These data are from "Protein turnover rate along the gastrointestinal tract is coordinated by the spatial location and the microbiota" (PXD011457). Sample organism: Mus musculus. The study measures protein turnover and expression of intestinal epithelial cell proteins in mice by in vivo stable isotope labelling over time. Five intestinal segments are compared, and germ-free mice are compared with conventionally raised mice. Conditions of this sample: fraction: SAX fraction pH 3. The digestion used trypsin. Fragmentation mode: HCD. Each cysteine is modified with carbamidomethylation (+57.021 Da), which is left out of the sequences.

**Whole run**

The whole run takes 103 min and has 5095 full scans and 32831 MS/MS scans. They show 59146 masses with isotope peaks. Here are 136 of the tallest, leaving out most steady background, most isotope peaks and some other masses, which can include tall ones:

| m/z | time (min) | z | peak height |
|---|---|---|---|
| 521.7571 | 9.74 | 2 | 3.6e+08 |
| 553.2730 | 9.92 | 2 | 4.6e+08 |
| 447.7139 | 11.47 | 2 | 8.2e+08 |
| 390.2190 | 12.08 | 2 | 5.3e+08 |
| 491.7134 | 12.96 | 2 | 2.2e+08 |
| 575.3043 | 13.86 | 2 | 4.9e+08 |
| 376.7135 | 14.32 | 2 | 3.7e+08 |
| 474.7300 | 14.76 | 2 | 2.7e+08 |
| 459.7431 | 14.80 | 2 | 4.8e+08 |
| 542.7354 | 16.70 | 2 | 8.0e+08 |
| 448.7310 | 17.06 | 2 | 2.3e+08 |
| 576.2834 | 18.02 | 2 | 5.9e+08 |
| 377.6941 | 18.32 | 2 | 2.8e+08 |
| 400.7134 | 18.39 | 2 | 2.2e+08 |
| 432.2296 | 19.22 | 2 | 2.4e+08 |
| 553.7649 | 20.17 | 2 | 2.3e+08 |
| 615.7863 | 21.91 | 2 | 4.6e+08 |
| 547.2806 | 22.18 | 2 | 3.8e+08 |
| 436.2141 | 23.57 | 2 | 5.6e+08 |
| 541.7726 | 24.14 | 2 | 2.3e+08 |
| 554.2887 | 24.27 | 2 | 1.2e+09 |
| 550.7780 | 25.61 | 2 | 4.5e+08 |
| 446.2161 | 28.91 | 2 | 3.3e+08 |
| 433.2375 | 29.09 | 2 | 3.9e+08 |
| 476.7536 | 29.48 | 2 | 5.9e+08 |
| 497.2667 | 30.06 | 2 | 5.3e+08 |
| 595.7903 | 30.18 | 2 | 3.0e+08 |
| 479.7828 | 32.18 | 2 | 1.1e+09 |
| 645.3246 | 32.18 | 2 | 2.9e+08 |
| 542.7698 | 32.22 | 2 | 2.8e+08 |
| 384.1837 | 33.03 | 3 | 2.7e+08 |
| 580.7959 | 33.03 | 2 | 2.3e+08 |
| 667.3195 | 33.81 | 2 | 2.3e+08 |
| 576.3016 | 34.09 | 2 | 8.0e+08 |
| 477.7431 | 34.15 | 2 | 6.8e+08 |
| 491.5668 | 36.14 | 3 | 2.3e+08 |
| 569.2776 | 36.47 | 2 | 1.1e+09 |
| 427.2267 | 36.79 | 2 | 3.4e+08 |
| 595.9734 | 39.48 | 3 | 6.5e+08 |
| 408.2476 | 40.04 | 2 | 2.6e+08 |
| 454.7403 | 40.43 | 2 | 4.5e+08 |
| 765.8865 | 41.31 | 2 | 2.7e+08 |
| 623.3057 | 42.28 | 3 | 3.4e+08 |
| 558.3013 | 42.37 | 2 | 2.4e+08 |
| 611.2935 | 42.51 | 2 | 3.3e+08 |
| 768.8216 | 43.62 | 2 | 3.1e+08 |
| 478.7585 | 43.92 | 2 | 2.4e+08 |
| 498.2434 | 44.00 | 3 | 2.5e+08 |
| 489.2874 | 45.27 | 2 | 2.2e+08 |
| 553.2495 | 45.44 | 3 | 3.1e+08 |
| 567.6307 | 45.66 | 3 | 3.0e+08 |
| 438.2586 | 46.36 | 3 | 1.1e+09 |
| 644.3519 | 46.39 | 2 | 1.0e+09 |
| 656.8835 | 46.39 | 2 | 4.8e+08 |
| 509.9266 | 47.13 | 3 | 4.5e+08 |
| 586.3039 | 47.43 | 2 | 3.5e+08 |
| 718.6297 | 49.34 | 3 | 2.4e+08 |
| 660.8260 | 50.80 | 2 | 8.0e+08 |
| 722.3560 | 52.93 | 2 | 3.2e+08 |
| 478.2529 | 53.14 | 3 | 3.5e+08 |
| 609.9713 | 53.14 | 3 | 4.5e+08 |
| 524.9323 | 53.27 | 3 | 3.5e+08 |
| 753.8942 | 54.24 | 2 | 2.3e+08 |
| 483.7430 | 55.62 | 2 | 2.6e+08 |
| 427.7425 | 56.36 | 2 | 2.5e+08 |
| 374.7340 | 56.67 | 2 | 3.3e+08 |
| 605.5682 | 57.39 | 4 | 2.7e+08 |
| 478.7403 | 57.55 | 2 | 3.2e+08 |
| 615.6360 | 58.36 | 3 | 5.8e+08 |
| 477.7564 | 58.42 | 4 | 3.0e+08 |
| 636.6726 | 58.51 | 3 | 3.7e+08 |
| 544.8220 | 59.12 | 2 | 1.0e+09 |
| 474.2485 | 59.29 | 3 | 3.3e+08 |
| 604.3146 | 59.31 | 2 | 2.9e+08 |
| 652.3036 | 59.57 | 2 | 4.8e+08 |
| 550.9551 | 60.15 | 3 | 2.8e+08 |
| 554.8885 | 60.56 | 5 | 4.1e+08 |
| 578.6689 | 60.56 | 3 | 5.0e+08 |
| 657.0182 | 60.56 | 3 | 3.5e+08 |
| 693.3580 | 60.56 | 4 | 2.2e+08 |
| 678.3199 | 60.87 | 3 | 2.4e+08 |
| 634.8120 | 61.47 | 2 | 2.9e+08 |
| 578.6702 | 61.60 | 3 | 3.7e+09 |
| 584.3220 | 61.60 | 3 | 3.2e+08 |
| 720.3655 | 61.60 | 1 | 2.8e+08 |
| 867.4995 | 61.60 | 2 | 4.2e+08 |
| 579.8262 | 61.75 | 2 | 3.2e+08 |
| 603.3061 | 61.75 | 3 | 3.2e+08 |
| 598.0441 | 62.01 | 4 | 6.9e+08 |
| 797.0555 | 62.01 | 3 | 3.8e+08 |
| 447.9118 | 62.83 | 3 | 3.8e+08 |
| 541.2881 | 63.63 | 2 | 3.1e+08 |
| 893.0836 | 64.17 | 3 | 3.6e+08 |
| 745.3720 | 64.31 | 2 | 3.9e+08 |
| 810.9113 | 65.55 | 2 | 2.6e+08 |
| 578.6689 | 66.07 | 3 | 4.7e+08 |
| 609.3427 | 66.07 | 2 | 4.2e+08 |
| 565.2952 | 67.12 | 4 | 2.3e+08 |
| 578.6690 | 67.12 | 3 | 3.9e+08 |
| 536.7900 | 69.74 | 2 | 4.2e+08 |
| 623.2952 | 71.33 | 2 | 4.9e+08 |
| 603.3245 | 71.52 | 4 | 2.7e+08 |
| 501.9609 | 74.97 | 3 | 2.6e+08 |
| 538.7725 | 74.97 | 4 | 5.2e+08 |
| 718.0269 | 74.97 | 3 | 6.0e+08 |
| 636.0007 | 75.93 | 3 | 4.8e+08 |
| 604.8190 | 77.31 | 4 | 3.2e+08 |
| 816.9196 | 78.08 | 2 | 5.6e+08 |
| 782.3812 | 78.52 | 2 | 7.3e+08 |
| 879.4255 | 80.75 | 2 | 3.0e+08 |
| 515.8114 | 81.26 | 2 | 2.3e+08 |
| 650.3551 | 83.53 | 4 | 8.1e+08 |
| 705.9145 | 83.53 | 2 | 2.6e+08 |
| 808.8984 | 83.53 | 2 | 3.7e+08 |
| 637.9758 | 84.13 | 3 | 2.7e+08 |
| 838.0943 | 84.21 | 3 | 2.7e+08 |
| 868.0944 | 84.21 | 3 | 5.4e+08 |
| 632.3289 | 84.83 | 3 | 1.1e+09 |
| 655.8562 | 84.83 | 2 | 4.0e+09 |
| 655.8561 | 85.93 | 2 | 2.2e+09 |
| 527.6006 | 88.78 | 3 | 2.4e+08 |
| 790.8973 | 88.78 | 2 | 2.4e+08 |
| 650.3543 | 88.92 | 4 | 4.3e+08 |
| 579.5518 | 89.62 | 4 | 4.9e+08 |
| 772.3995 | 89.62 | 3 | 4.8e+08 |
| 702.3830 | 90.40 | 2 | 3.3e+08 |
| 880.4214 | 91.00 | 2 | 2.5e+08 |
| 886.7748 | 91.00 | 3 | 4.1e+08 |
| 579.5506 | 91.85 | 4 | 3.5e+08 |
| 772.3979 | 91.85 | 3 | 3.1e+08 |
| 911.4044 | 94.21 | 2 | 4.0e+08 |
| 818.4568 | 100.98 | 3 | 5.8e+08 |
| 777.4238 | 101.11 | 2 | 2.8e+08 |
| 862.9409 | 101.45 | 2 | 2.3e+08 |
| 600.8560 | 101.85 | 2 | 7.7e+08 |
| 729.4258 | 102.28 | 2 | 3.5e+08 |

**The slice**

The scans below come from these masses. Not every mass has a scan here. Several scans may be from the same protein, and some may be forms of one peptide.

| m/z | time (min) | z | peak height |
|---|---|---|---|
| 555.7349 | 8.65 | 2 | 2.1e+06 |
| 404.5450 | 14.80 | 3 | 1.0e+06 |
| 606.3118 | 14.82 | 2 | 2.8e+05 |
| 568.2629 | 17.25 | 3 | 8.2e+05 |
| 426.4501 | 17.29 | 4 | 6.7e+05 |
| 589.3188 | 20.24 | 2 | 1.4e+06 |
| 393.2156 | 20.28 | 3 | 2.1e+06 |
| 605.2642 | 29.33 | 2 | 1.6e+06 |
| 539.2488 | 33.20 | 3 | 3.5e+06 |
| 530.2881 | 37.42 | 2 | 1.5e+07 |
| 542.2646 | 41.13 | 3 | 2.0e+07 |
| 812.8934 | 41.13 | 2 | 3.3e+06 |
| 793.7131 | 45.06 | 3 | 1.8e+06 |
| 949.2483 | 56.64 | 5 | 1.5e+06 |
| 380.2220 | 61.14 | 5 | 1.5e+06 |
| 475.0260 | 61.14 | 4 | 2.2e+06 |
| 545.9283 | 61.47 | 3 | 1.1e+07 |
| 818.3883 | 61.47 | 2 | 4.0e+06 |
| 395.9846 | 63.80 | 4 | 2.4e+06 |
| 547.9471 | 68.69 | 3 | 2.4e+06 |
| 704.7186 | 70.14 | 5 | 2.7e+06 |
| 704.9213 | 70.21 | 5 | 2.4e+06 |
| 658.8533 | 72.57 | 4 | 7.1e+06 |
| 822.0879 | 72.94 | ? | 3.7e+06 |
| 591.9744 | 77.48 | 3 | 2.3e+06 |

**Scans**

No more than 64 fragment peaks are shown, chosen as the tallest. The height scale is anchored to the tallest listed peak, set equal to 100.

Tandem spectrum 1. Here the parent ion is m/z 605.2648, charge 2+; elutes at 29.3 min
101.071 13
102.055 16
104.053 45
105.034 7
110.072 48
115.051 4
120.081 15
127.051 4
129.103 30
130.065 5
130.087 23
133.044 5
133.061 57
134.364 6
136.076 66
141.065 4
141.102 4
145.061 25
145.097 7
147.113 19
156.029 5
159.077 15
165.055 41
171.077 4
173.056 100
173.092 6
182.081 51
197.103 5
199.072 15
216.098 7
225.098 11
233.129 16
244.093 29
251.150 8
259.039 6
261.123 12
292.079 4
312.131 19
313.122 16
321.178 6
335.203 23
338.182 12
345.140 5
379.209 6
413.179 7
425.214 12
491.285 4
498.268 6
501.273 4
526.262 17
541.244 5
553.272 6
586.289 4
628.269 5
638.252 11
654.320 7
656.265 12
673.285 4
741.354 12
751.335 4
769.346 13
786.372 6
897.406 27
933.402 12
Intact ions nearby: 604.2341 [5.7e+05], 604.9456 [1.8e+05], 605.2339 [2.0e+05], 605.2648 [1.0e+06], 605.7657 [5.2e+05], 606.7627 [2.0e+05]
Interpretation: DGATSSHLQMY
Assignment confidence: 0.99
Protein: E3 ubiquitin-protein ligase RNFT1 (Rnft1, Q9DCN7)
Ion assignments:
101.071 13 imm. Q
102.055 16 none
104.053 45 imm. M
105.034 7 none
110.072 48 imm. H
115.051 4 none
120.081 15 none
127.051 4 none
129.103 30 none
130.065 5 none
130.087 23 none
133.044 5 none
133.061 57 none
134.364 6 none
136.076 66 imm. Y
141.065 4 none
141.102 4 none
145.061 25 a2
145.097 7 internal AT-CO
147.113 19 none
156.029 5 none
159.077 15 none
165.055 41 none
171.077 4 none
173.056 100 b2
173.092 6 internal AT
182.081 51 y1
197.103 5 internal SH-CO
199.072 15 none
216.098 7 a3
225.098 11 internal SH
233.129 16 none
244.093 29 b3
251.150 8 internal HL
259.039 6 none
261.123 12 none
292.079 4 none
312.131 19 internal SSH
313.122 16 y2
321.178 6 none
335.203 23 none
338.182 12 internal SHL
345.140 5 b4
379.209 6 internal HLQ
413.179 7 internal TSSH
425.214 12 internal SSHL
491.285 4 none
498.268 6 none
501.273 4 none
526.262 17 none
541.244 5 none
553.272 6 none
586.289 4 none
628.269 5 a7
638.252 11 b7-H2O
654.320 7 none
656.265 12 b7
673.285 4 none
741.354 12 a8
751.335 4 b8-H2O
769.346 13 b8
786.372 6 none
897.406 27 b9
933.402 12 none

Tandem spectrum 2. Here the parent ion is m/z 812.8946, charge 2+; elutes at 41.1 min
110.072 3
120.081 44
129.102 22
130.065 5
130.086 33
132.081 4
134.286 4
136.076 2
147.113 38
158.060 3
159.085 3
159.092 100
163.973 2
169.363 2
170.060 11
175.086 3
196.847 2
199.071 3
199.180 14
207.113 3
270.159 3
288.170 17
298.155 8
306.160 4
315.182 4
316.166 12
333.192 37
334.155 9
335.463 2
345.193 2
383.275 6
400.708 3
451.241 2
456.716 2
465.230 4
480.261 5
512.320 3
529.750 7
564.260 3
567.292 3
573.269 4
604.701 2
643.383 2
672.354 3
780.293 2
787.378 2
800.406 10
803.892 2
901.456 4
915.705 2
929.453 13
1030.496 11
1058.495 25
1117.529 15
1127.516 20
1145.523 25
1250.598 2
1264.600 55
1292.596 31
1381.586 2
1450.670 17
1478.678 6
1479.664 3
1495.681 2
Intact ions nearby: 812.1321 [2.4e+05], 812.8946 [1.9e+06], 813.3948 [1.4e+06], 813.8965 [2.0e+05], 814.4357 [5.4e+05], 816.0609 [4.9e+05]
Interpretation: IIRECQEESFWK
Assignment confidence: 0.99
Protein: OCIA domain-containing protein 2 (Ociad2, Q9D8W7)
Ion assignments:
110.072 3 none
120.081 44 imm. F
129.102 22 y1-H2O
130.065 5 none
130.086 33 y1-NH3
132.081 4 none
134.286 4 none
136.076 2 none
147.113 38 y1
158.060 3 none
159.085 3 none
159.092 100 imm. W
163.973 2 none
169.363 2 none
170.060 11 none
175.086 3 none
196.847 2 none
199.071 3 none
199.180 14 a2
207.113 3 none
270.159 3 none
288.170 17 none
298.155 8 none
306.160 4 internal FW-CO
315.182 4 y2-H2O
316.166 12 y2-NH3
333.192 37 y2
334.155 9 internal FW
335.463 2 none
345.193 2 none
383.275 6 b3
400.708 3 b6(2+)
451.241 2 none
456.716 2 b7-NH3(2+)
465.230 4 b7(2+)
480.261 5 y3
512.320 3 b4
529.750 7 b8(2+)
564.260 3 b9-H2O(2+)
567.292 3 y4
573.269 4 b9(2+)
604.701 2 none
643.383 2 none
672.354 3 b5
780.293 2 none
787.378 2 none
800.406 10 b6
803.892 2 prec-H2O(2+)
901.456 4 a7
915.705 2 none
929.453 13 b7
1030.496 11 a8
1058.495 25 b8
1117.529 15 a9
1127.516 20 b9-H2O
1145.523 25 b9
1250.598 2 none
1264.600 55 a10
1292.596 31 b10
1381.586 2 y10-NH3
1450.670 17 a11
1478.678 6 b11
1479.664 3 none
1495.681 2 none

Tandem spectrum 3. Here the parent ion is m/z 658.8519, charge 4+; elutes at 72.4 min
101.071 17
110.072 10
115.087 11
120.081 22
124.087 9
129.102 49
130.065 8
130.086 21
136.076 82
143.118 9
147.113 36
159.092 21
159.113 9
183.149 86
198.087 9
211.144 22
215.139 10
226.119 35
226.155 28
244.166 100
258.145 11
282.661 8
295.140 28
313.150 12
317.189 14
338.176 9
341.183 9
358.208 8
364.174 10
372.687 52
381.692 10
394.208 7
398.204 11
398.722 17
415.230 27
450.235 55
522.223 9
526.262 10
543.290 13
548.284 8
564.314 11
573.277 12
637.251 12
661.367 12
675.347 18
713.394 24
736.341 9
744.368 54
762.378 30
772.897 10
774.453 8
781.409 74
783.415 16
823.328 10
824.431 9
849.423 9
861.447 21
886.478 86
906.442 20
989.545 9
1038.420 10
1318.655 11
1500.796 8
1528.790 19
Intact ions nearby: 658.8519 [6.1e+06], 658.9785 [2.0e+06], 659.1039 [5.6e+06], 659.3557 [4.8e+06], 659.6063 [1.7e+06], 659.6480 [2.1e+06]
Interpretation: KASYPQSVPIPFRGDYIGLQGNPK
Assignment confidence: 0.99
Protein: Unconventional myosin-Ia (Myo1a, O88329)
Ion assignments:
101.071 17 imm. Q
110.072 10 none
115.087 11 none
120.081 22 imm. F
124.087 9 none
129.102 49 y1-H2O
130.065 8 none
130.086 21 y1-NH3
136.076 82 imm. Y
143.118 9 none
147.113 36 y1
159.092 21 none
159.113 9 none
183.149 86 internal PI-CO
198.087 9 none
211.144 22 internal PI
215.139 10 none
226.119 35 internal PQ
226.155 28 y2-H2O
244.166 100 y2
258.145 11 none
282.661 8 none
295.140 28 internal PQS-H2O
313.150 12 internal PQS
317.189 14 none
338.176 9 b6(2+)
341.183 9 y3-NH3
358.208 8 y3
364.174 10 none
372.687 52 b7-H2O(2+)
381.692 10 b7(2+)
394.208 7 none
398.204 11 y4-NH3
398.722 17 none
415.230 27 y4
450.235 55 b4
522.223 9 none
526.262 10 y5-NH3
543.290 13 y5
548.284 8 none
564.314 11 none
573.277 12 internal PFRGD
637.251 12 none
661.367 12 none
675.347 18 b6
713.394 24 y7
736.341 9 internal PFRGDY
744.368 54 b7-H2O
762.378 30 b7
772.897 10 y14-NH3(2+)
774.453 8 none
781.409 74 y14(2+)
783.415 16 none
823.328 10 none
824.431 9 none
849.423 9 none
861.447 21 b8
886.478 86 y16(2+)
906.442 20 none
989.545 9 y9
1038.420 10 none
1318.655 11 none
1500.796 8 none
1528.790 19 none

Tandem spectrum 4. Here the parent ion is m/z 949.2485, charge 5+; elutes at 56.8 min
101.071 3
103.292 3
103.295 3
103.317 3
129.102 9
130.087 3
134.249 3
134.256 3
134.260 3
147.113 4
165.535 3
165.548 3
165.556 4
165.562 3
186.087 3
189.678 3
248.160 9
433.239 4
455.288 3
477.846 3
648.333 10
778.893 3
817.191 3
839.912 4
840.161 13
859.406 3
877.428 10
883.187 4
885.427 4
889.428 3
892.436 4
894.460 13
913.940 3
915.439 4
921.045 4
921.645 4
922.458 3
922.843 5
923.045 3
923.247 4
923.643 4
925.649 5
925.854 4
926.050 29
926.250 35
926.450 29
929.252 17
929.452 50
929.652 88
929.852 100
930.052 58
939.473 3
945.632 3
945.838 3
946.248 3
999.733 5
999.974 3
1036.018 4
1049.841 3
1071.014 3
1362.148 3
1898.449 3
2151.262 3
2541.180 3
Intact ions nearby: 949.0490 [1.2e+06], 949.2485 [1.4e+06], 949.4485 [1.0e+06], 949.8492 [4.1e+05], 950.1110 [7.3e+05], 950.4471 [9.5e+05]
Interpretation: unidentified

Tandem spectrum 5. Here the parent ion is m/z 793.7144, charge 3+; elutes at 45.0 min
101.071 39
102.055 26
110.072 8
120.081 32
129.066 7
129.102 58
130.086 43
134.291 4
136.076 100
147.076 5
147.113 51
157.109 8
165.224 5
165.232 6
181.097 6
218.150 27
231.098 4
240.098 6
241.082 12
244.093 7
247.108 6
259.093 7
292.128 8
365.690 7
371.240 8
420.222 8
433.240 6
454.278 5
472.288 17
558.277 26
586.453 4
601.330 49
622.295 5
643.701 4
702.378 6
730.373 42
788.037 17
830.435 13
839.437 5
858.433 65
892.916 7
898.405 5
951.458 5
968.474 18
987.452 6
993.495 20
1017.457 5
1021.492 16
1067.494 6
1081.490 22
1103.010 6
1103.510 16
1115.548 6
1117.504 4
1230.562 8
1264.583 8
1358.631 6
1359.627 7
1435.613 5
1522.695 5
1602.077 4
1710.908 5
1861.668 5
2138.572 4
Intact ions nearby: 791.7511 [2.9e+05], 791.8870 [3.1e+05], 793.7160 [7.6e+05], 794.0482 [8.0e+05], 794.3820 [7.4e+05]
Interpretation: RTLTEEQYQDFESRYSQAK
Assignment confidence: 0.99
Protein: Probable phospholipid-transporting ATPase IIB (Atp9b, P98195)
Ion assignments:
101.071 39 imm. Q
102.055 26 imm. E
110.072 8 none
120.081 32 imm. F
129.066 7 none
129.102 58 y1-H2O
130.086 43 y1-NH3
134.291 4 none
136.076 100 imm. Y
147.076 5 none
147.113 51 y1
157.109 8 none
165.224 5 none
165.232 6 none
181.097 6 none
218.150 27 y2
231.098 4 internal TE
240.098 6 none
241.082 12 internal EE-H2O
244.093 7 internal QD
247.108 6 none
259.093 7 internal EE
292.128 8 internal QY
365.690 7 b6(2+)
371.240 8 b3
420.222 8 y7(2+)
433.240 6 y4
454.278 5 b4-H2O
472.288 17 b4
558.277 26 y9(2+)
586.453 4 none
601.330 49 b5
622.295 5 none
643.701 4 none
702.378 6 a6
730.373 42 b6
788.037 17 prec-NH3(3+)
830.435 13 a7
839.437 5 y7
858.433 65 b7
892.916 7 none
898.405 5 none
951.458 5 y8-NH3
968.474 18 y8
987.452 6 none
993.495 20 a8
1017.457 5 b16(2+)
1021.492 16 b8
1067.494 6 none
1081.490 22 b17(2+)
1103.010 6 y18-H2O(2+)
1103.510 16 none
1115.548 6 y9
1117.504 4 none
1230.562 8 none
1264.583 8 b10
1358.631 6 y11
1359.627 7 y11 isotope
1435.613 5 none
1522.695 5 none
1602.077 4 none
1710.908 5 none
1861.668 5 none
2138.572 4 none

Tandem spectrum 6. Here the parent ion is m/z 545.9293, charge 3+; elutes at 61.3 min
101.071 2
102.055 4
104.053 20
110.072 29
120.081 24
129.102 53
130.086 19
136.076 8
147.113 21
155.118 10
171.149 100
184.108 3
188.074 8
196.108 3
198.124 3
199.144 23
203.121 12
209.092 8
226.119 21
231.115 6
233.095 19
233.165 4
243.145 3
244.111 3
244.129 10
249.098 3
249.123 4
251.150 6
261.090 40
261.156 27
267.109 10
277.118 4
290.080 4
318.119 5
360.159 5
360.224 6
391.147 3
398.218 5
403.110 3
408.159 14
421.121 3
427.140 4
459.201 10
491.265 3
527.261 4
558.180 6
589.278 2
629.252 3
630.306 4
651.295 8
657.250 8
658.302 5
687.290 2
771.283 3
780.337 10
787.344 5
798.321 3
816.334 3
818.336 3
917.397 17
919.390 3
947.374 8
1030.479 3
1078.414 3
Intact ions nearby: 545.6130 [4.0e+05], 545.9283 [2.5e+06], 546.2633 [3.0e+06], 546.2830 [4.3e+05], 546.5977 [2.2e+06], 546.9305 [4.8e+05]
Interpretation: VVMEFLHECMVNK
Assignment confidence: 0.99
Protein: DBIRD complex subunit ZNF326 (Znf326, O88291)
Ion assignments:
101.071 2 none
102.055 4 imm. E
104.053 20 imm. M
110.072 29 imm. H
120.081 24 imm. F
129.102 53 y1-H2O
130.086 19 y1-NH3
136.076 8 none
147.113 21 y1
155.118 10 none
171.149 100 a2
184.108 3 none
188.074 8 none
196.108 3 none
198.124 3 none
199.144 23 b2
203.121 12 internal VM-CO
209.092 8 none
226.119 21 none
231.115 6 internal VM
233.095 19 internal ME-CO
233.165 4 none
243.145 3 y2-H2O
244.111 3 none
244.129 10 y2-NH3
249.098 3 internal HE-H2O
249.123 4 internal EF-CO
251.150 6 internal LH
261.090 40 internal ME
261.156 27 y2
267.109 10 internal HE
277.118 4 internal EF
290.080 4 internal EC
318.119 5 none
360.159 5 internal VME
360.224 6 y3
391.147 3 internal CMV
398.218 5 internal FLH
403.110 3 internal ECM-H2O
408.159 14 internal MEF
421.121 3 internal ECM
427.140 4 internal HEC
459.201 10 y7(2+)
491.265 3 y4
527.261 4 internal EFLH
558.180 6 internal HECM
589.278 2 y9(2+)
629.252 3 none
630.306 4 none
651.295 8 y5
657.250 8 none
658.302 5 none
687.290 2 none
771.283 3 none
780.337 10 y6
787.344 5 none
798.321 3 none
816.334 3 none
818.336 3 none
917.397 17 y7
919.390 3 none
947.374 8 none
1030.479 3 y8
1078.414 3 none

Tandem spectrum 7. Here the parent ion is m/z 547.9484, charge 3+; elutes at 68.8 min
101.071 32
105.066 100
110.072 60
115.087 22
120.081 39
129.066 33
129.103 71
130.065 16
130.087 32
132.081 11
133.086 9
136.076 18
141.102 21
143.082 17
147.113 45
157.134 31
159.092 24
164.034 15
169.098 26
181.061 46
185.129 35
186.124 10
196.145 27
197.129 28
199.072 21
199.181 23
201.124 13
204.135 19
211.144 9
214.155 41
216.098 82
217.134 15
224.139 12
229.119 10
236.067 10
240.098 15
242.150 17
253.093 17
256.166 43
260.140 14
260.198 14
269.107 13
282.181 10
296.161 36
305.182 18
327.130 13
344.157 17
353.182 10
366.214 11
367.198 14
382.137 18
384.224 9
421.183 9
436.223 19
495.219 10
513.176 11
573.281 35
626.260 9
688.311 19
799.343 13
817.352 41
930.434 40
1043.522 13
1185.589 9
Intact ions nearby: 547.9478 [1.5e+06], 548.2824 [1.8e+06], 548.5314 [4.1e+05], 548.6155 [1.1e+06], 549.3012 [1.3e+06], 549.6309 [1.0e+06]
Interpretation: SQQIAALIEDHMTGK
Assignment confidence: 0.99
Protein: Ankyrin repeat and SAM domain-containing protein 1A (Anks1a, P59672)
Ion assignments:
101.071 32 imm. Q
105.066 100 none
110.072 60 imm. H
115.087 22 none
120.081 39 none
129.066 33 none
129.103 71 y1-H2O
130.065 16 none
130.087 32 y1-NH3
132.081 11 none
133.086 9 none
136.076 18 none
141.102 21 none
143.082 17 none
147.113 45 y1
157.134 31 none
159.092 24 none
164.034 15 none
169.098 26 none
181.061 46 none
185.129 35 none
186.124 10 y2-H2O
196.145 27 none
197.129 28 none
199.072 21 b2-NH3
199.181 23 none
201.124 13 none
204.135 19 y2
211.144 9 none
214.155 41 none
216.098 82 b2
217.134 15 none
224.139 12 none
229.119 10 none
236.067 10 none
240.098 15 none
242.150 17 none
253.093 17 none
256.166 43 internal IAA
260.140 14 none
260.198 14 none
269.107 13 none
282.181 10 none
296.161 36 none
305.182 18 y3
327.130 13 b3-NH3
344.157 17 b3
353.182 10 none
366.214 11 none
367.198 14 none
382.137 18 internal EDH
384.224 9 internal QIAA
421.183 9 none
436.223 19 y4
495.219 10 internal IEDH
513.176 11 internal EDHM
573.281 35 y5
626.260 9 none
688.311 19 y6
799.343 13 y7-H2O
817.352 41 y7
930.434 40 y8
1043.522 13 y9
1185.589 9 y11

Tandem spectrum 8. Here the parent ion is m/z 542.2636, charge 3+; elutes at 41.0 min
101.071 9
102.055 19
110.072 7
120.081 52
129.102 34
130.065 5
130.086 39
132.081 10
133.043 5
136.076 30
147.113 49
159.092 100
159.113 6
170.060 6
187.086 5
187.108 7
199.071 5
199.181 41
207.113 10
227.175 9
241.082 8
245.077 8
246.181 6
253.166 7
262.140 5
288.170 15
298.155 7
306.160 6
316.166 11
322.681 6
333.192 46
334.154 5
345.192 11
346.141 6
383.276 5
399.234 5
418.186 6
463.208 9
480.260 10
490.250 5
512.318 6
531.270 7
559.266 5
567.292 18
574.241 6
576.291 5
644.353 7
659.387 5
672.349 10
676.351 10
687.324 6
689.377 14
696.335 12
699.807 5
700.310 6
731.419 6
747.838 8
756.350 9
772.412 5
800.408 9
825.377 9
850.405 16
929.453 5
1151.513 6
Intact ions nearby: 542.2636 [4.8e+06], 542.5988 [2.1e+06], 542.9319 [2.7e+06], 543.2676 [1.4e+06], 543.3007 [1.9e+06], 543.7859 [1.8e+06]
The same neutral mass as scan 2, in a different charge state and at about the same time. The peaks in common include that scan's b4, b5, b6, b7, y1, y2, y3 and y4.
Interpretation: IIRECQEESFWK
Assignment confidence: 0.99
Protein: OCIA domain-containing protein 2 (Ociad2, Q9D8W7)
Ion assignments:
101.071 9 imm. Q
102.055 19 imm. E
110.072 7 none
120.081 52 imm. F
129.102 34 y1-H2O
130.065 5 none
130.086 39 y1-NH3
132.081 10 none
133.043 5 imm. C(cam)
136.076 30 none
147.113 49 y1
159.092 100 imm. W
159.113 6 none
170.060 6 none
187.086 5 none
187.108 7 none
199.071 5 none
199.181 41 a2
207.113 10 none
227.175 9 b2
241.082 8 none
245.077 8 none
246.181 6 none
253.166 7 none
262.140 5 none
288.170 15 none
298.155 7 none
306.160 6 internal FW-CO
316.166 11 y2-NH3
322.681 6 none
333.192 46 y2
334.154 5 internal FW
345.192 11 none
346.141 6 none
383.276 5 b3
399.234 5 internal IRE
418.186 6 none
463.208 9 none
480.260 10 y3
490.250 5 none
512.318 6 b4
531.270 7 none
559.266 5 internal IREC
567.292 18 y4
574.241 6 internal RECQ
576.291 5 none
644.353 7 a5
659.387 5 none
672.349 10 b5
676.351 10 none
687.324 6 none
689.377 14 none
696.335 12 y5
699.807 5 y10(2+)
700.310 6 y10(2+) isotope
731.419 6 none
747.838 8 y11-NH3(2+)
756.350 9 y11(2+)
772.412 5 a6
800.408 9 b6
825.377 9 y6
850.405 16 none
929.453 5 b7
1151.513 6 none

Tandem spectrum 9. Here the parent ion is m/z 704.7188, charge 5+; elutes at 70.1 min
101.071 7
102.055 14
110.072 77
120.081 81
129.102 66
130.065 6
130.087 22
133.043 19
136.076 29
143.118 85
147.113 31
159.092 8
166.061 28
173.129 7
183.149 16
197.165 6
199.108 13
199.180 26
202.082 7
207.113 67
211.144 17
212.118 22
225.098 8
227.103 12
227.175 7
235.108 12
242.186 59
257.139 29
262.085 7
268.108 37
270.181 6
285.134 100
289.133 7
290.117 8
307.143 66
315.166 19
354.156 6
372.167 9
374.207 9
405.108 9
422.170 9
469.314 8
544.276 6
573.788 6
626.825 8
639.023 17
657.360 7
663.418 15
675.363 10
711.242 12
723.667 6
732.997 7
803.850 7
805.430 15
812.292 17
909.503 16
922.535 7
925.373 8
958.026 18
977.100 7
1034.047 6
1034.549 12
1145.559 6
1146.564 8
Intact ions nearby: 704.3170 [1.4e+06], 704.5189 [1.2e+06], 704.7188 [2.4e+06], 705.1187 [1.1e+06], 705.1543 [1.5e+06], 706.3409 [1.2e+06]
Interpretation: FHSFEDQLRGAGFGPEHNRHCLLTCEDCK isolated at M+2
Assignment confidence: 0.85
Protein: OCIA domain-containing protein 2 (Ociad2, Q9D8W7)
Ion assignments:
101.071 7 imm. Q
102.055 14 imm. E
110.072 77 imm. H
120.081 81 imm. F
129.102 66 y1-H2O
130.065 6 none
130.087 22 y1-NH3
133.043 19 imm. C(cam)
136.076 29 none
143.118 85 none
147.113 31 y1
159.092 8 none
166.061 28 none
173.129 7 none
183.149 16 none
197.165 6 none
199.108 13 none
199.180 26 none
202.082 7 none
207.113 67 none
211.144 17 none
212.118 22 none
225.098 8 none
227.103 12 none
227.175 7 none
235.108 12 none
242.186 59 none
257.139 29 a2
262.085 7 none
268.108 37 none
270.181 6 none
285.134 100 b2
289.133 7 y2-H2O
290.117 8 y2-NH3
307.143 66 y2
315.166 19 none
354.156 6 b3-H2O
372.167 9 b3
374.207 9 none
405.108 9 internal CED
422.170 9 y3
469.314 8 none
544.276 6 none
573.788 6 none
626.825 8 none
639.023 17 none
657.360 7 none
663.418 15 none
675.363 10 none
711.242 12 y5
723.667 6 none
732.997 7 none
803.850 7 none
805.430 15 none
812.292 17 y6
909.503 16 none
922.535 7 none
925.373 8 y7
958.026 18 none
977.100 7 none
1034.047 6 none
1034.549 12 none
1145.559 6 none
1146.564 8 none

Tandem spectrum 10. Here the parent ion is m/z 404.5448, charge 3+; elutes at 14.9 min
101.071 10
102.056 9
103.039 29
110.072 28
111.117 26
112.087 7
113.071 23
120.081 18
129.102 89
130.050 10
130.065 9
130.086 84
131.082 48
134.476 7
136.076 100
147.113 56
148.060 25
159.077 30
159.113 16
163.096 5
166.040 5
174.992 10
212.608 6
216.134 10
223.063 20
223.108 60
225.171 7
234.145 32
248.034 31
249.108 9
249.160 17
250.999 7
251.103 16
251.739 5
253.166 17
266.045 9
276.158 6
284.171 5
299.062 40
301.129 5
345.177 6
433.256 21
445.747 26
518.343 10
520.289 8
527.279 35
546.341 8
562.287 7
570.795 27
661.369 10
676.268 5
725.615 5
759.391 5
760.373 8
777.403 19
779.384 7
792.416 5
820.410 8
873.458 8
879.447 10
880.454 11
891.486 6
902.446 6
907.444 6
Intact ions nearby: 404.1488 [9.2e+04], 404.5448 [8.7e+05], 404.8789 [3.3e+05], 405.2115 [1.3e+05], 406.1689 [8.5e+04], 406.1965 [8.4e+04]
Interpretation: ASYIRVCQSK
Assignment confidence: 0.99
Protein: OCIA domain-containing protein 2 (Ociad2, Q9D8W7)
Ion assignments:
101.071 10 imm. Q
102.056 9 none
103.039 29 none
110.072 28 none
111.117 26 none
112.087 7 imm. R-NH3
113.071 23 none
120.081 18 none
129.102 89 y1-H2O
130.050 10 none
130.065 9 none
130.086 84 y1-NH3
131.082 48 a2
134.476 7 none
136.076 100 imm. Y
147.113 56 y1
148.060 25 none
159.077 30 b2
159.113 16 none
163.096 5 none
166.040 5 none
174.992 10 none
212.608 6 none
216.134 10 y2-H2O
223.063 20 none
223.108 60 internal SY-CO
225.171 7 none
234.145 32 y2
248.034 31 none
249.108 9 none
249.160 17 none
250.999 7 none
251.103 16 internal SY
251.739 5 none
253.166 17 none
266.045 9 none
276.158 6 none
284.171 5 none
299.062 40 none
301.129 5 none
345.177 6 y3-NH3
433.256 21 internal YIR
445.747 26 y7(2+)
518.343 10 none
520.289 8 internal SYIR
527.279 35 y8(2+)
546.341 8 none
562.287 7 y9-NH3(2+)
570.795 27 y9(2+)
661.369 10 none
676.268 5 none
725.615 5 none
759.391 5 y6-H2O
760.373 8 y6-NH3
777.403 19 y6
779.384 7 none
792.416 5 none
820.410 8 none
873.458 8 y7-NH3
879.447 10 none
880.454 11 none
891.486 6 none
902.446 6 none
907.444 6 none

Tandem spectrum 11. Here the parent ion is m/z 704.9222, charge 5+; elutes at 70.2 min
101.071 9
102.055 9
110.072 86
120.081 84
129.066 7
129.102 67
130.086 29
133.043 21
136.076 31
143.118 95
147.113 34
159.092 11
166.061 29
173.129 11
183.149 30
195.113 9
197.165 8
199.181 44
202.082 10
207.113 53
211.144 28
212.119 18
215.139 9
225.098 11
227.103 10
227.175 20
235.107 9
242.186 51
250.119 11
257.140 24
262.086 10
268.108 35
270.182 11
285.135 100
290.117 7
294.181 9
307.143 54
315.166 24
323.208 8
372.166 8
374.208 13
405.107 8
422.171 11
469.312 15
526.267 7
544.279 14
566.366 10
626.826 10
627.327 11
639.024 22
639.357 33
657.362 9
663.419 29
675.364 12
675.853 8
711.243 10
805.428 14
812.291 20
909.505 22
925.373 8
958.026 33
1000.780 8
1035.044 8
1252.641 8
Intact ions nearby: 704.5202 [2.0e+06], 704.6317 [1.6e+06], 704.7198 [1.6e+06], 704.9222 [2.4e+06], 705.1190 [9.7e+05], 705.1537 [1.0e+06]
Interpretation: FHSFEDQLRGAGFGPEHNRHCLLTCEDCK isolated at M+3
Assignment confidence: 0.85
Protein: OCIA domain-containing protein 2 (Ociad2, Q9D8W7)
Ion assignments:
101.071 9 imm. Q
102.055 9 imm. E
110.072 86 imm. H
120.081 84 imm. F
129.066 7 none
129.102 67 y1-H2O
130.086 29 y1-NH3
133.043 21 imm. C(cam)
136.076 31 none
143.118 95 none
147.113 34 y1
159.092 11 none
166.061 29 none
173.129 11 none
183.149 30 none
195.113 9 none
197.165 8 none
199.181 44 none
202.082 10 none
207.113 53 none
211.144 28 none
212.119 18 none
215.139 9 none
225.098 11 none
227.103 10 none
227.175 20 none
235.107 9 none
242.186 51 none
250.119 11 none
257.140 24 a2
262.086 10 none
268.108 35 none
270.182 11 none
285.135 100 b2
290.117 7 y2-NH3
294.181 9 none
307.143 54 y2
315.166 24 none
323.208 8 none
372.166 8 b3
374.208 13 none
405.107 8 internal CED
422.171 11 y3
469.312 15 none
526.267 7 none
544.279 14 none
566.366 10 none
626.826 10 none
627.327 11 none
639.024 22 none
639.357 33 none
657.362 9 none
663.419 29 none
675.364 12 none
675.853 8 none
711.243 10 y5
805.428 14 none
812.291 20 y6
909.505 22 none
925.373 8 y7
958.026 33 none
1000.780 8 none
1035.044 8 none
1252.641 8 none

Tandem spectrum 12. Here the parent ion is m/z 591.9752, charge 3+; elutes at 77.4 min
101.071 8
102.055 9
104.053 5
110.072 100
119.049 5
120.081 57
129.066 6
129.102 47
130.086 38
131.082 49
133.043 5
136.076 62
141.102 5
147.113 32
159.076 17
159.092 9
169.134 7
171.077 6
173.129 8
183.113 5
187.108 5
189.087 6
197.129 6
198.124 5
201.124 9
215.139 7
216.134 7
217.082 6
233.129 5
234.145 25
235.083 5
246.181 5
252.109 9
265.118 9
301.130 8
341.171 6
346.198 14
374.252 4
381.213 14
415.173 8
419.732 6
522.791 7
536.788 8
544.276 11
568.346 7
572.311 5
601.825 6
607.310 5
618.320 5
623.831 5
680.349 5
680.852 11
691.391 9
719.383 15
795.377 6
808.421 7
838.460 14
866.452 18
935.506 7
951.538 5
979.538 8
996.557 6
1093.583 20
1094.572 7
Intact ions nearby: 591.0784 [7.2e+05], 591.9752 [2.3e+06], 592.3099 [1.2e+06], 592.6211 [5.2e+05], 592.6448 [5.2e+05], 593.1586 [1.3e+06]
Interpretation: SASLRGFFLNHYFSK
Assignment confidence: 0.99
Protein: Prostaglandin reductase-3 (Ptgr3, Q8BGC4)
Ion assignments:
101.071 8 none
102.055 9 none
104.053 5 none
110.072 100 imm. H
119.049 5 none
120.081 57 imm. F
129.066 6 none
129.102 47 y1-H2O
130.086 38 y1-NH3
131.082 49 a2
133.043 5 none
136.076 62 imm. Y
141.102 5 none
147.113 32 y1
159.076 17 b2
159.092 9 none
169.134 7 none
171.077 6 none
173.129 8 internal SL-CO
183.113 5 internal SL-H2O
187.108 5 none
189.087 6 none
197.129 6 none
198.124 5 none
201.124 9 internal SL
215.139 7 none
216.134 7 y2-H2O
217.082 6 none
233.129 5 none
234.145 25 y2
235.083 5 none
246.181 5 none
252.109 9 internal NH
265.118 9 none
301.130 8 internal HY
341.171 6 y5(2+)
346.198 14 none
374.252 4 none
381.213 14 y3
415.173 8 internal NHY
419.732 6 none
522.791 7 none
536.788 8 none
544.276 11 y4
568.346 7 none
572.311 5 b6
601.825 6 none
607.310 5 b11-NH3(2+)
618.320 5 none
623.831 5 none
680.349 5 none
680.852 11 none
691.391 9 a7
719.383 15 b7
795.377 6 y6
808.421 7 y13(2+)
838.460 14 a8
866.452 18 b8
935.506 7 none
951.538 5 a9
979.538 8 b9
996.557 6 none
1093.583 20 b10
1094.572 7 none

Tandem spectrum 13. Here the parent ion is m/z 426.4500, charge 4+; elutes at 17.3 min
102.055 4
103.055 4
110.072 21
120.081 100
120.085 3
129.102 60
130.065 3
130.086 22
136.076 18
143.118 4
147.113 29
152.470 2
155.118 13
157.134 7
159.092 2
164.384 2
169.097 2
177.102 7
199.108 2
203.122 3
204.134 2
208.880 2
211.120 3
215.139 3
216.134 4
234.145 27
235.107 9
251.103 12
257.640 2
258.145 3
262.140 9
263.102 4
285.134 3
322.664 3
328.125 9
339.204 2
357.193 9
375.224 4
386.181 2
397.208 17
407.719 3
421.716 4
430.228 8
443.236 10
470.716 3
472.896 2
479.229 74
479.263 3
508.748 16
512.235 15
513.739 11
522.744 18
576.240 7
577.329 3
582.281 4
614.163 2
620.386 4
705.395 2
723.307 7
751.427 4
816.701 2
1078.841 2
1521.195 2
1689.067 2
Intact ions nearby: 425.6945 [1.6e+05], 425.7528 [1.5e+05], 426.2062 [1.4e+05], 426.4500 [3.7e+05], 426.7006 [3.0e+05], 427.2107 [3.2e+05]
Interpretation: ARSQNREDSFDYSK
Assignment confidence: 0.99
Protein: Tight junction protein 2 (Tjp2, Q9Z0U1)
Ion assignments:
102.055 4 imm. E
103.055 4 none
110.072 21 none
120.081 100 imm. F
120.085 3 none
129.102 60 y1-H2O
130.065 3 none
130.086 22 y1-NH3
136.076 18 imm. Y
143.118 4 none
147.113 29 y1
152.470 2 none
155.118 13 none
157.134 7 none
159.092 2 none
164.384 2 none
169.097 2 none
177.102 7 none
199.108 2 y3(2+)
203.122 3 none
204.134 2 none
208.880 2 none
211.120 3 b2-NH3
215.139 3 none
216.134 4 y2-H2O
234.145 27 y2
235.107 9 internal SF
251.103 12 internal YS
257.640 2 none
258.145 3 none
262.140 9 none
263.102 4 internal FD
285.134 3 none
322.664 3 none
328.125 9 none
339.204 2 none
357.193 9 b6(2+)
375.224 4 none
386.181 2 none
397.208 17 y3
407.719 3 none
421.716 4 b7(2+)
430.228 8 none
443.236 10 b4
470.716 3 b8-NH3(2+)
472.896 2 none
479.229 74 b8(2+)
479.263 3 none
508.748 16 none
512.235 15 y4
513.739 11 b9-H2O(2+)
522.744 18 b9(2+)
576.240 7 none
577.329 3 none
582.281 4 none
614.163 2 none
620.386 4 none
705.395 2 none
723.307 7 none
751.427 4 none
816.701 2 none
1078.841 2 none
1521.195 2 none
1689.067 2 none

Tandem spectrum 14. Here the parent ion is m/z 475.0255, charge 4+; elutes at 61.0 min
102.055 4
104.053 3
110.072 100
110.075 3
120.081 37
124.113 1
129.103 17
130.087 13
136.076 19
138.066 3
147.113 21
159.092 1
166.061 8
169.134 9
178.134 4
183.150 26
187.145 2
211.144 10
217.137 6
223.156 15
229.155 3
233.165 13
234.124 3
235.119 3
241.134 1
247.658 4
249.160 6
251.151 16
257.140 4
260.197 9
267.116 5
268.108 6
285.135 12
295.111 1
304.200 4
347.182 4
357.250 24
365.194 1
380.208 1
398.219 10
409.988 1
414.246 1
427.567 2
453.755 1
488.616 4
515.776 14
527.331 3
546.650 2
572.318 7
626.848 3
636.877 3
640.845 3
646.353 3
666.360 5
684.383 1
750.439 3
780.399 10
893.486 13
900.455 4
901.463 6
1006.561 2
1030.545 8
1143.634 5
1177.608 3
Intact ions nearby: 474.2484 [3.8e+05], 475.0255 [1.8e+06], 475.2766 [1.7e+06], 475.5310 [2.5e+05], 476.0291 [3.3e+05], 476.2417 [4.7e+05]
Interpretation: IFHINPRLPSDLHPIK
Assignment confidence: 0.98
Protein: DNA-directed RNA polymerase II subunit RPB1 (Polr2a, P08775)
Ion assignments:
102.055 4 none
104.053 3 none
110.072 100 imm. H
110.075 3 none
120.081 37 imm. F
124.113 1 none
129.103 17 y1-H2O
130.087 13 y1-NH3
136.076 19 none
138.066 3 none
147.113 21 y1
159.092 1 none
166.061 8 none
169.134 9 none
178.134 4 none
183.150 26 internal LP-CO
187.145 2 none
211.144 10 internal LP
217.137 6 none
223.156 15 internal HI-CO
229.155 3 none
233.165 13 a2
234.124 3 none
235.119 3 internal HP
241.134 1 none
247.658 4 y4(2+)
249.160 6 none
251.151 16 internal HI
257.140 4 internal FH-CO
260.197 9 y2
267.116 5 none
268.108 6 none
285.135 12 internal FH
295.111 1 none
304.200 4 y5(2+)
347.182 4 none
357.250 24 y3
365.194 1 internal HIN
380.208 1 b3-H2O
398.219 10 b3
409.988 1 y14(4+)
414.246 1 none
427.567 2 none
453.755 1 y8(2+)
488.616 4 none
515.776 14 none
527.331 3 none
546.650 2 none
572.318 7 none
626.848 3 none
636.877 3 y11(2+)
640.845 3 none
646.353 3 none
666.360 5 internal PRLPSD
684.383 1 none
750.439 3 y13(2+)
780.399 10 none
893.486 13 none
900.455 4 none
901.463 6 none
1006.561 2 none
1030.545 8 none
1143.634 5 none
1177.608 3 none

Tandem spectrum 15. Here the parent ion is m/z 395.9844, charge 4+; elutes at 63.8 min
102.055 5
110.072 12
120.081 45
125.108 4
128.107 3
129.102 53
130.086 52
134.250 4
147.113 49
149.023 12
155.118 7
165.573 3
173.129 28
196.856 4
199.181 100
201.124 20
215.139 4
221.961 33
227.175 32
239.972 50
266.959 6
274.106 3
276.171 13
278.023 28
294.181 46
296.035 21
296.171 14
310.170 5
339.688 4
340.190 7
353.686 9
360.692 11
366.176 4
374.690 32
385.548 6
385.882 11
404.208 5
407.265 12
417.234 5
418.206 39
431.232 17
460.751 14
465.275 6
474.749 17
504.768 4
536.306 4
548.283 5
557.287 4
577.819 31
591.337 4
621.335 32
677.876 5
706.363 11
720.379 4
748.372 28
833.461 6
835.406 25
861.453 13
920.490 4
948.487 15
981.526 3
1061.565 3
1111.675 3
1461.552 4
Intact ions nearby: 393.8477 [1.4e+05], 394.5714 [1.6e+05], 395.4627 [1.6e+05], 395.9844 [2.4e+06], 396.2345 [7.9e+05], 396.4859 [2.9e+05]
Interpretation: ILLSPERVHEIFK
Assignment confidence: 0.99
Protein: DNA-directed RNA polymerase II subunit RPB1 (Polr2a, P08775)
Ion assignments:
102.055 5 imm. E
110.072 12 imm. H
120.081 45 imm. F
125.108 4 none
128.107 3 none
129.102 53 y1-H2O
130.086 52 y1-NH3
134.250 4 none
147.113 49 y1
149.023 12 none
155.118 7 none
165.573 3 none
173.129 28 internal LS-CO
196.856 4 none
199.181 100 a2
201.124 20 internal LS
215.139 4 none
221.961 33 none
227.175 32 b2
239.972 50 none
266.959 6 none
274.106 3 none
276.171 13 y2-H2O
278.023 28 none
294.181 46 y2
296.035 21 none
296.171 14 none
310.170 5 none
339.688 4 none
340.190 7 none
353.686 9 none
360.692 11 none
366.176 4 internal VHE
374.690 32 none
385.548 6 y9(3+)
385.882 11 none
404.208 5 none
407.265 12 y3
417.234 5 none
418.206 39 none
431.232 17 none
460.751 14 none
465.275 6 none
474.749 17 none
504.768 4 none
536.306 4 y4
548.283 5 none
557.287 4 none
577.819 31 y9(2+)
591.337 4 none
621.335 32 y10(2+)
677.876 5 y11(2+)
706.363 11 none
720.379 4 none
748.372 28 internal PERVHE
833.461 6 none
835.406 25 none
861.453 13 none
920.490 4 none
948.487 15 none
981.526 3 none
1061.565 3 none
1111.675 3 none
1461.552 4 none

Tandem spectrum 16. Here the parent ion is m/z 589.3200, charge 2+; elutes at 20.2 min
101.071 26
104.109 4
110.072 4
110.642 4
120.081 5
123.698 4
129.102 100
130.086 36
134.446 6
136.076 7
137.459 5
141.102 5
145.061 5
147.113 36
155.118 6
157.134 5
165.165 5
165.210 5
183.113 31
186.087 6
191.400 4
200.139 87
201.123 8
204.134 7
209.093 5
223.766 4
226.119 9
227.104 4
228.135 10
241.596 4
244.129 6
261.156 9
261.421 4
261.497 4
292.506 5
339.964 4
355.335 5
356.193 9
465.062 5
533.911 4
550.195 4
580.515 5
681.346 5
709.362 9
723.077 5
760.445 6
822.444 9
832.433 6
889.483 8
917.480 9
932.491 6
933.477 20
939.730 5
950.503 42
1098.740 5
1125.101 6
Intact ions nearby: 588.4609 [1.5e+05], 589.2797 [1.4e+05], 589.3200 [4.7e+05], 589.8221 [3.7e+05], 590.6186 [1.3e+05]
Interpretation: NLQLRYENK
Assignment confidence: 0.99
Protein: Unconventional myosin-Ia (Myo1a, O88329)
Ion assignments:
101.071 26 imm. Q
104.109 4 none
110.072 4 none
110.642 4 none
120.081 5 none
123.698 4 none
129.102 100 y1-H2O
130.086 36 y1-NH3
134.446 6 none
136.076 7 imm. Y
137.459 5 none
141.102 5 none
145.061 5 none
147.113 36 y1
155.118 6 none
157.134 5 none
165.165 5 none
165.210 5 none
183.113 31 none
186.087 6 none
191.400 4 none
200.139 87 a2
201.123 8 none
204.134 7 none
209.093 5 none
223.766 4 none
226.119 9 none
227.104 4 none
228.135 10 b2
241.596 4 none
244.129 6 y2-NH3
261.156 9 y2
261.421 4 none
261.497 4 none
292.506 5 none
339.964 4 none
355.335 5 none
356.193 9 b3
465.062 5 none
533.911 4 none
550.195 4 none
580.515 5 none
681.346 5 none
709.362 9 y5
723.077 5 none
760.445 6 none
822.444 9 y6
832.433 6 none
889.483 8 a7
917.480 9 b7
932.491 6 y7-H2O
933.477 20 y7-NH3
939.730 5 none
950.503 42 y7
1098.740 5 none
1125.101 6 none

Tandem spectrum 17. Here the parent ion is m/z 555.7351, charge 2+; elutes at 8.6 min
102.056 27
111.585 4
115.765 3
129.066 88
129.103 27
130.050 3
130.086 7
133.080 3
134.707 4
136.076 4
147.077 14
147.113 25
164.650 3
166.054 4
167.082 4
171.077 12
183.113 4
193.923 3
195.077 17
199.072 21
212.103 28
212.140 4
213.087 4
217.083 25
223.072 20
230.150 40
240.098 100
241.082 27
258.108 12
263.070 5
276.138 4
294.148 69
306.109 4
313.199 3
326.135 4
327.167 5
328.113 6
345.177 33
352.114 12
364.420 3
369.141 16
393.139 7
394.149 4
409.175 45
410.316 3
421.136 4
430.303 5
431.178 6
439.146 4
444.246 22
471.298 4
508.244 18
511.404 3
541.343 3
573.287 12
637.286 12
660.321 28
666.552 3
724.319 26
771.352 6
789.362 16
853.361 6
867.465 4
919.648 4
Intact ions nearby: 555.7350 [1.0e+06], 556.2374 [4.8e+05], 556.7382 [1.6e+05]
Interpretation: EQESEVDM[Oxidation]K
Assignment confidence: 0.99
Protein: NADH dehydrogenase [ubiquinone] iron-sulfur protein 8, mitochondrial (Ndufs8, Q8K3J1)
Ion assignments:
102.056 27 a1
111.585 4 none
115.765 3 none
129.066 88 none
129.103 27 y1-H2O
130.050 3 none
130.086 7 y1-NH3
133.080 3 none
134.707 4 none
136.076 4 none
147.077 14 none
147.113 25 y1
164.650 3 none
166.054 4 none
167.082 4 none
171.077 12 none
183.113 4 none
193.923 3 none
195.077 17 none
199.072 21 internal ES-H2O
212.103 28 none
212.140 4 none
213.087 4 none
217.083 25 internal ES
223.072 20 none
230.150 40 y2-CH4SO
240.098 100 b2-H2O
241.082 27 b2-NH3
258.108 12 b2
263.070 5 internal DM[Oxidation]
276.138 4 y2-H2O
294.148 69 y2
306.109 4 none
313.199 3 none
326.135 4 none
327.167 5 none
328.113 6 none
345.177 33 y3-CH4SO
352.114 12 none
364.420 3 none
369.141 16 b3-H2O
393.139 7 none
394.149 4 none
409.175 45 y3
410.316 3 none
421.136 4 none
430.303 5 none
431.178 6 internal SEVD
439.146 4 none
444.246 22 y4-CH4SO
471.298 4 none
508.244 18 y4
511.404 3 none
541.343 3 none
573.287 12 y5-CH4SO
637.286 12 y5
660.321 28 y6-CH4SO
666.552 3 none
724.319 26 y6
771.352 6 none
789.362 16 y7-CH4SO
853.361 6 y7
867.465 4 none
919.648 4 none

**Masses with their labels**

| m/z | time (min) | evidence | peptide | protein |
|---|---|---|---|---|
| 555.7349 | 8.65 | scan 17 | EQESEVDM[Oxidation]K | Ndufs8 |
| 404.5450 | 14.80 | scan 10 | ASYIRVCQSK | Ociad2 |
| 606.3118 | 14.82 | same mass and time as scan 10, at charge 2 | ASYIRVCQSK | Ociad2 |
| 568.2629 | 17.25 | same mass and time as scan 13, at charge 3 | ARSQNREDSFDYSK | Tjp2 |
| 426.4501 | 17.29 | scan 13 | ARSQNREDSFDYSK | Tjp2 |
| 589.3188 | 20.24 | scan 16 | NLQLRYENK | Myo1a |
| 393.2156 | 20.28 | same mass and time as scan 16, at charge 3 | NLQLRYENK | Myo1a |
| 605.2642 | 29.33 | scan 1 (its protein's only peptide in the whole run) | DGATSSHLQMY | Rnft1 (rests on one peptide) |
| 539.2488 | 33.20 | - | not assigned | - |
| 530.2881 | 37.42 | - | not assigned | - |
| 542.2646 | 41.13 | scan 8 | IIRECQEESFWK | Ociad2 |
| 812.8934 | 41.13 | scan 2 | IIRECQEESFWK | Ociad2 |
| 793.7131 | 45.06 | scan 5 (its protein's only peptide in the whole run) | RTLTEEQYQDFESRYSQAK | Atp9b (rests on one peptide) |
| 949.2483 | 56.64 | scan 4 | not assigned | - |
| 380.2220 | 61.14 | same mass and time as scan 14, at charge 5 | IFHINPRLPSDLHPIK | Polr2a |
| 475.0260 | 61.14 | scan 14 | IFHINPRLPSDLHPIK | Polr2a |
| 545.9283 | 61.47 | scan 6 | VVMEFLHECMVNK | Znf326 |
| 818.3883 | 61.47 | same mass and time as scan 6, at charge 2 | VVMEFLHECMVNK | Znf326 |
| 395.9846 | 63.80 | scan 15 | ILLSPERVHEIFK | Polr2a |
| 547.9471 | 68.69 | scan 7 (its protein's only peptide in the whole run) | SQQIAALIEDHMTGK | Anks1a (rests on one peptide) |
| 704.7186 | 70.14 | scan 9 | FHSFEDQLRGAGFGPEHNRHCLLTCEDCK isolated at M+2 | Ociad2 |
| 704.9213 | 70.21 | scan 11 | FHSFEDQLRGAGFGPEHNRHCLLTCEDCK isolated at M+3 | Ociad2 |
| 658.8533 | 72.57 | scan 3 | KASYPQSVPIPFRGDYIGLQGNPK | Myo1a |
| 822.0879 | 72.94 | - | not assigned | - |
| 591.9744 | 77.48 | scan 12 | SASLRGFFLNHYFSK | Ptgr3 |

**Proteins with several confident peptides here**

- Scans 2, 8, 9, 10 and 11: 3 peptides of OCIA domain-containing protein 2 (Ociad2, Q9D8W7). These scans cover residues 42-53 and 100-138 of its 154 residues.
- Scans 3 and 16: 2 peptides of Unconventional myosin-Ia (Myo1a, O88329). These scans cover residues 27-35 and 858-881 of its 1043 residues.
- Scans 14 and 15: 2 peptides of DNA-directed RNA polymerase II subunit RPB1 (Polr2a, P08775). These scans cover residues 214-226 and 993-1008 of its 1970 residues.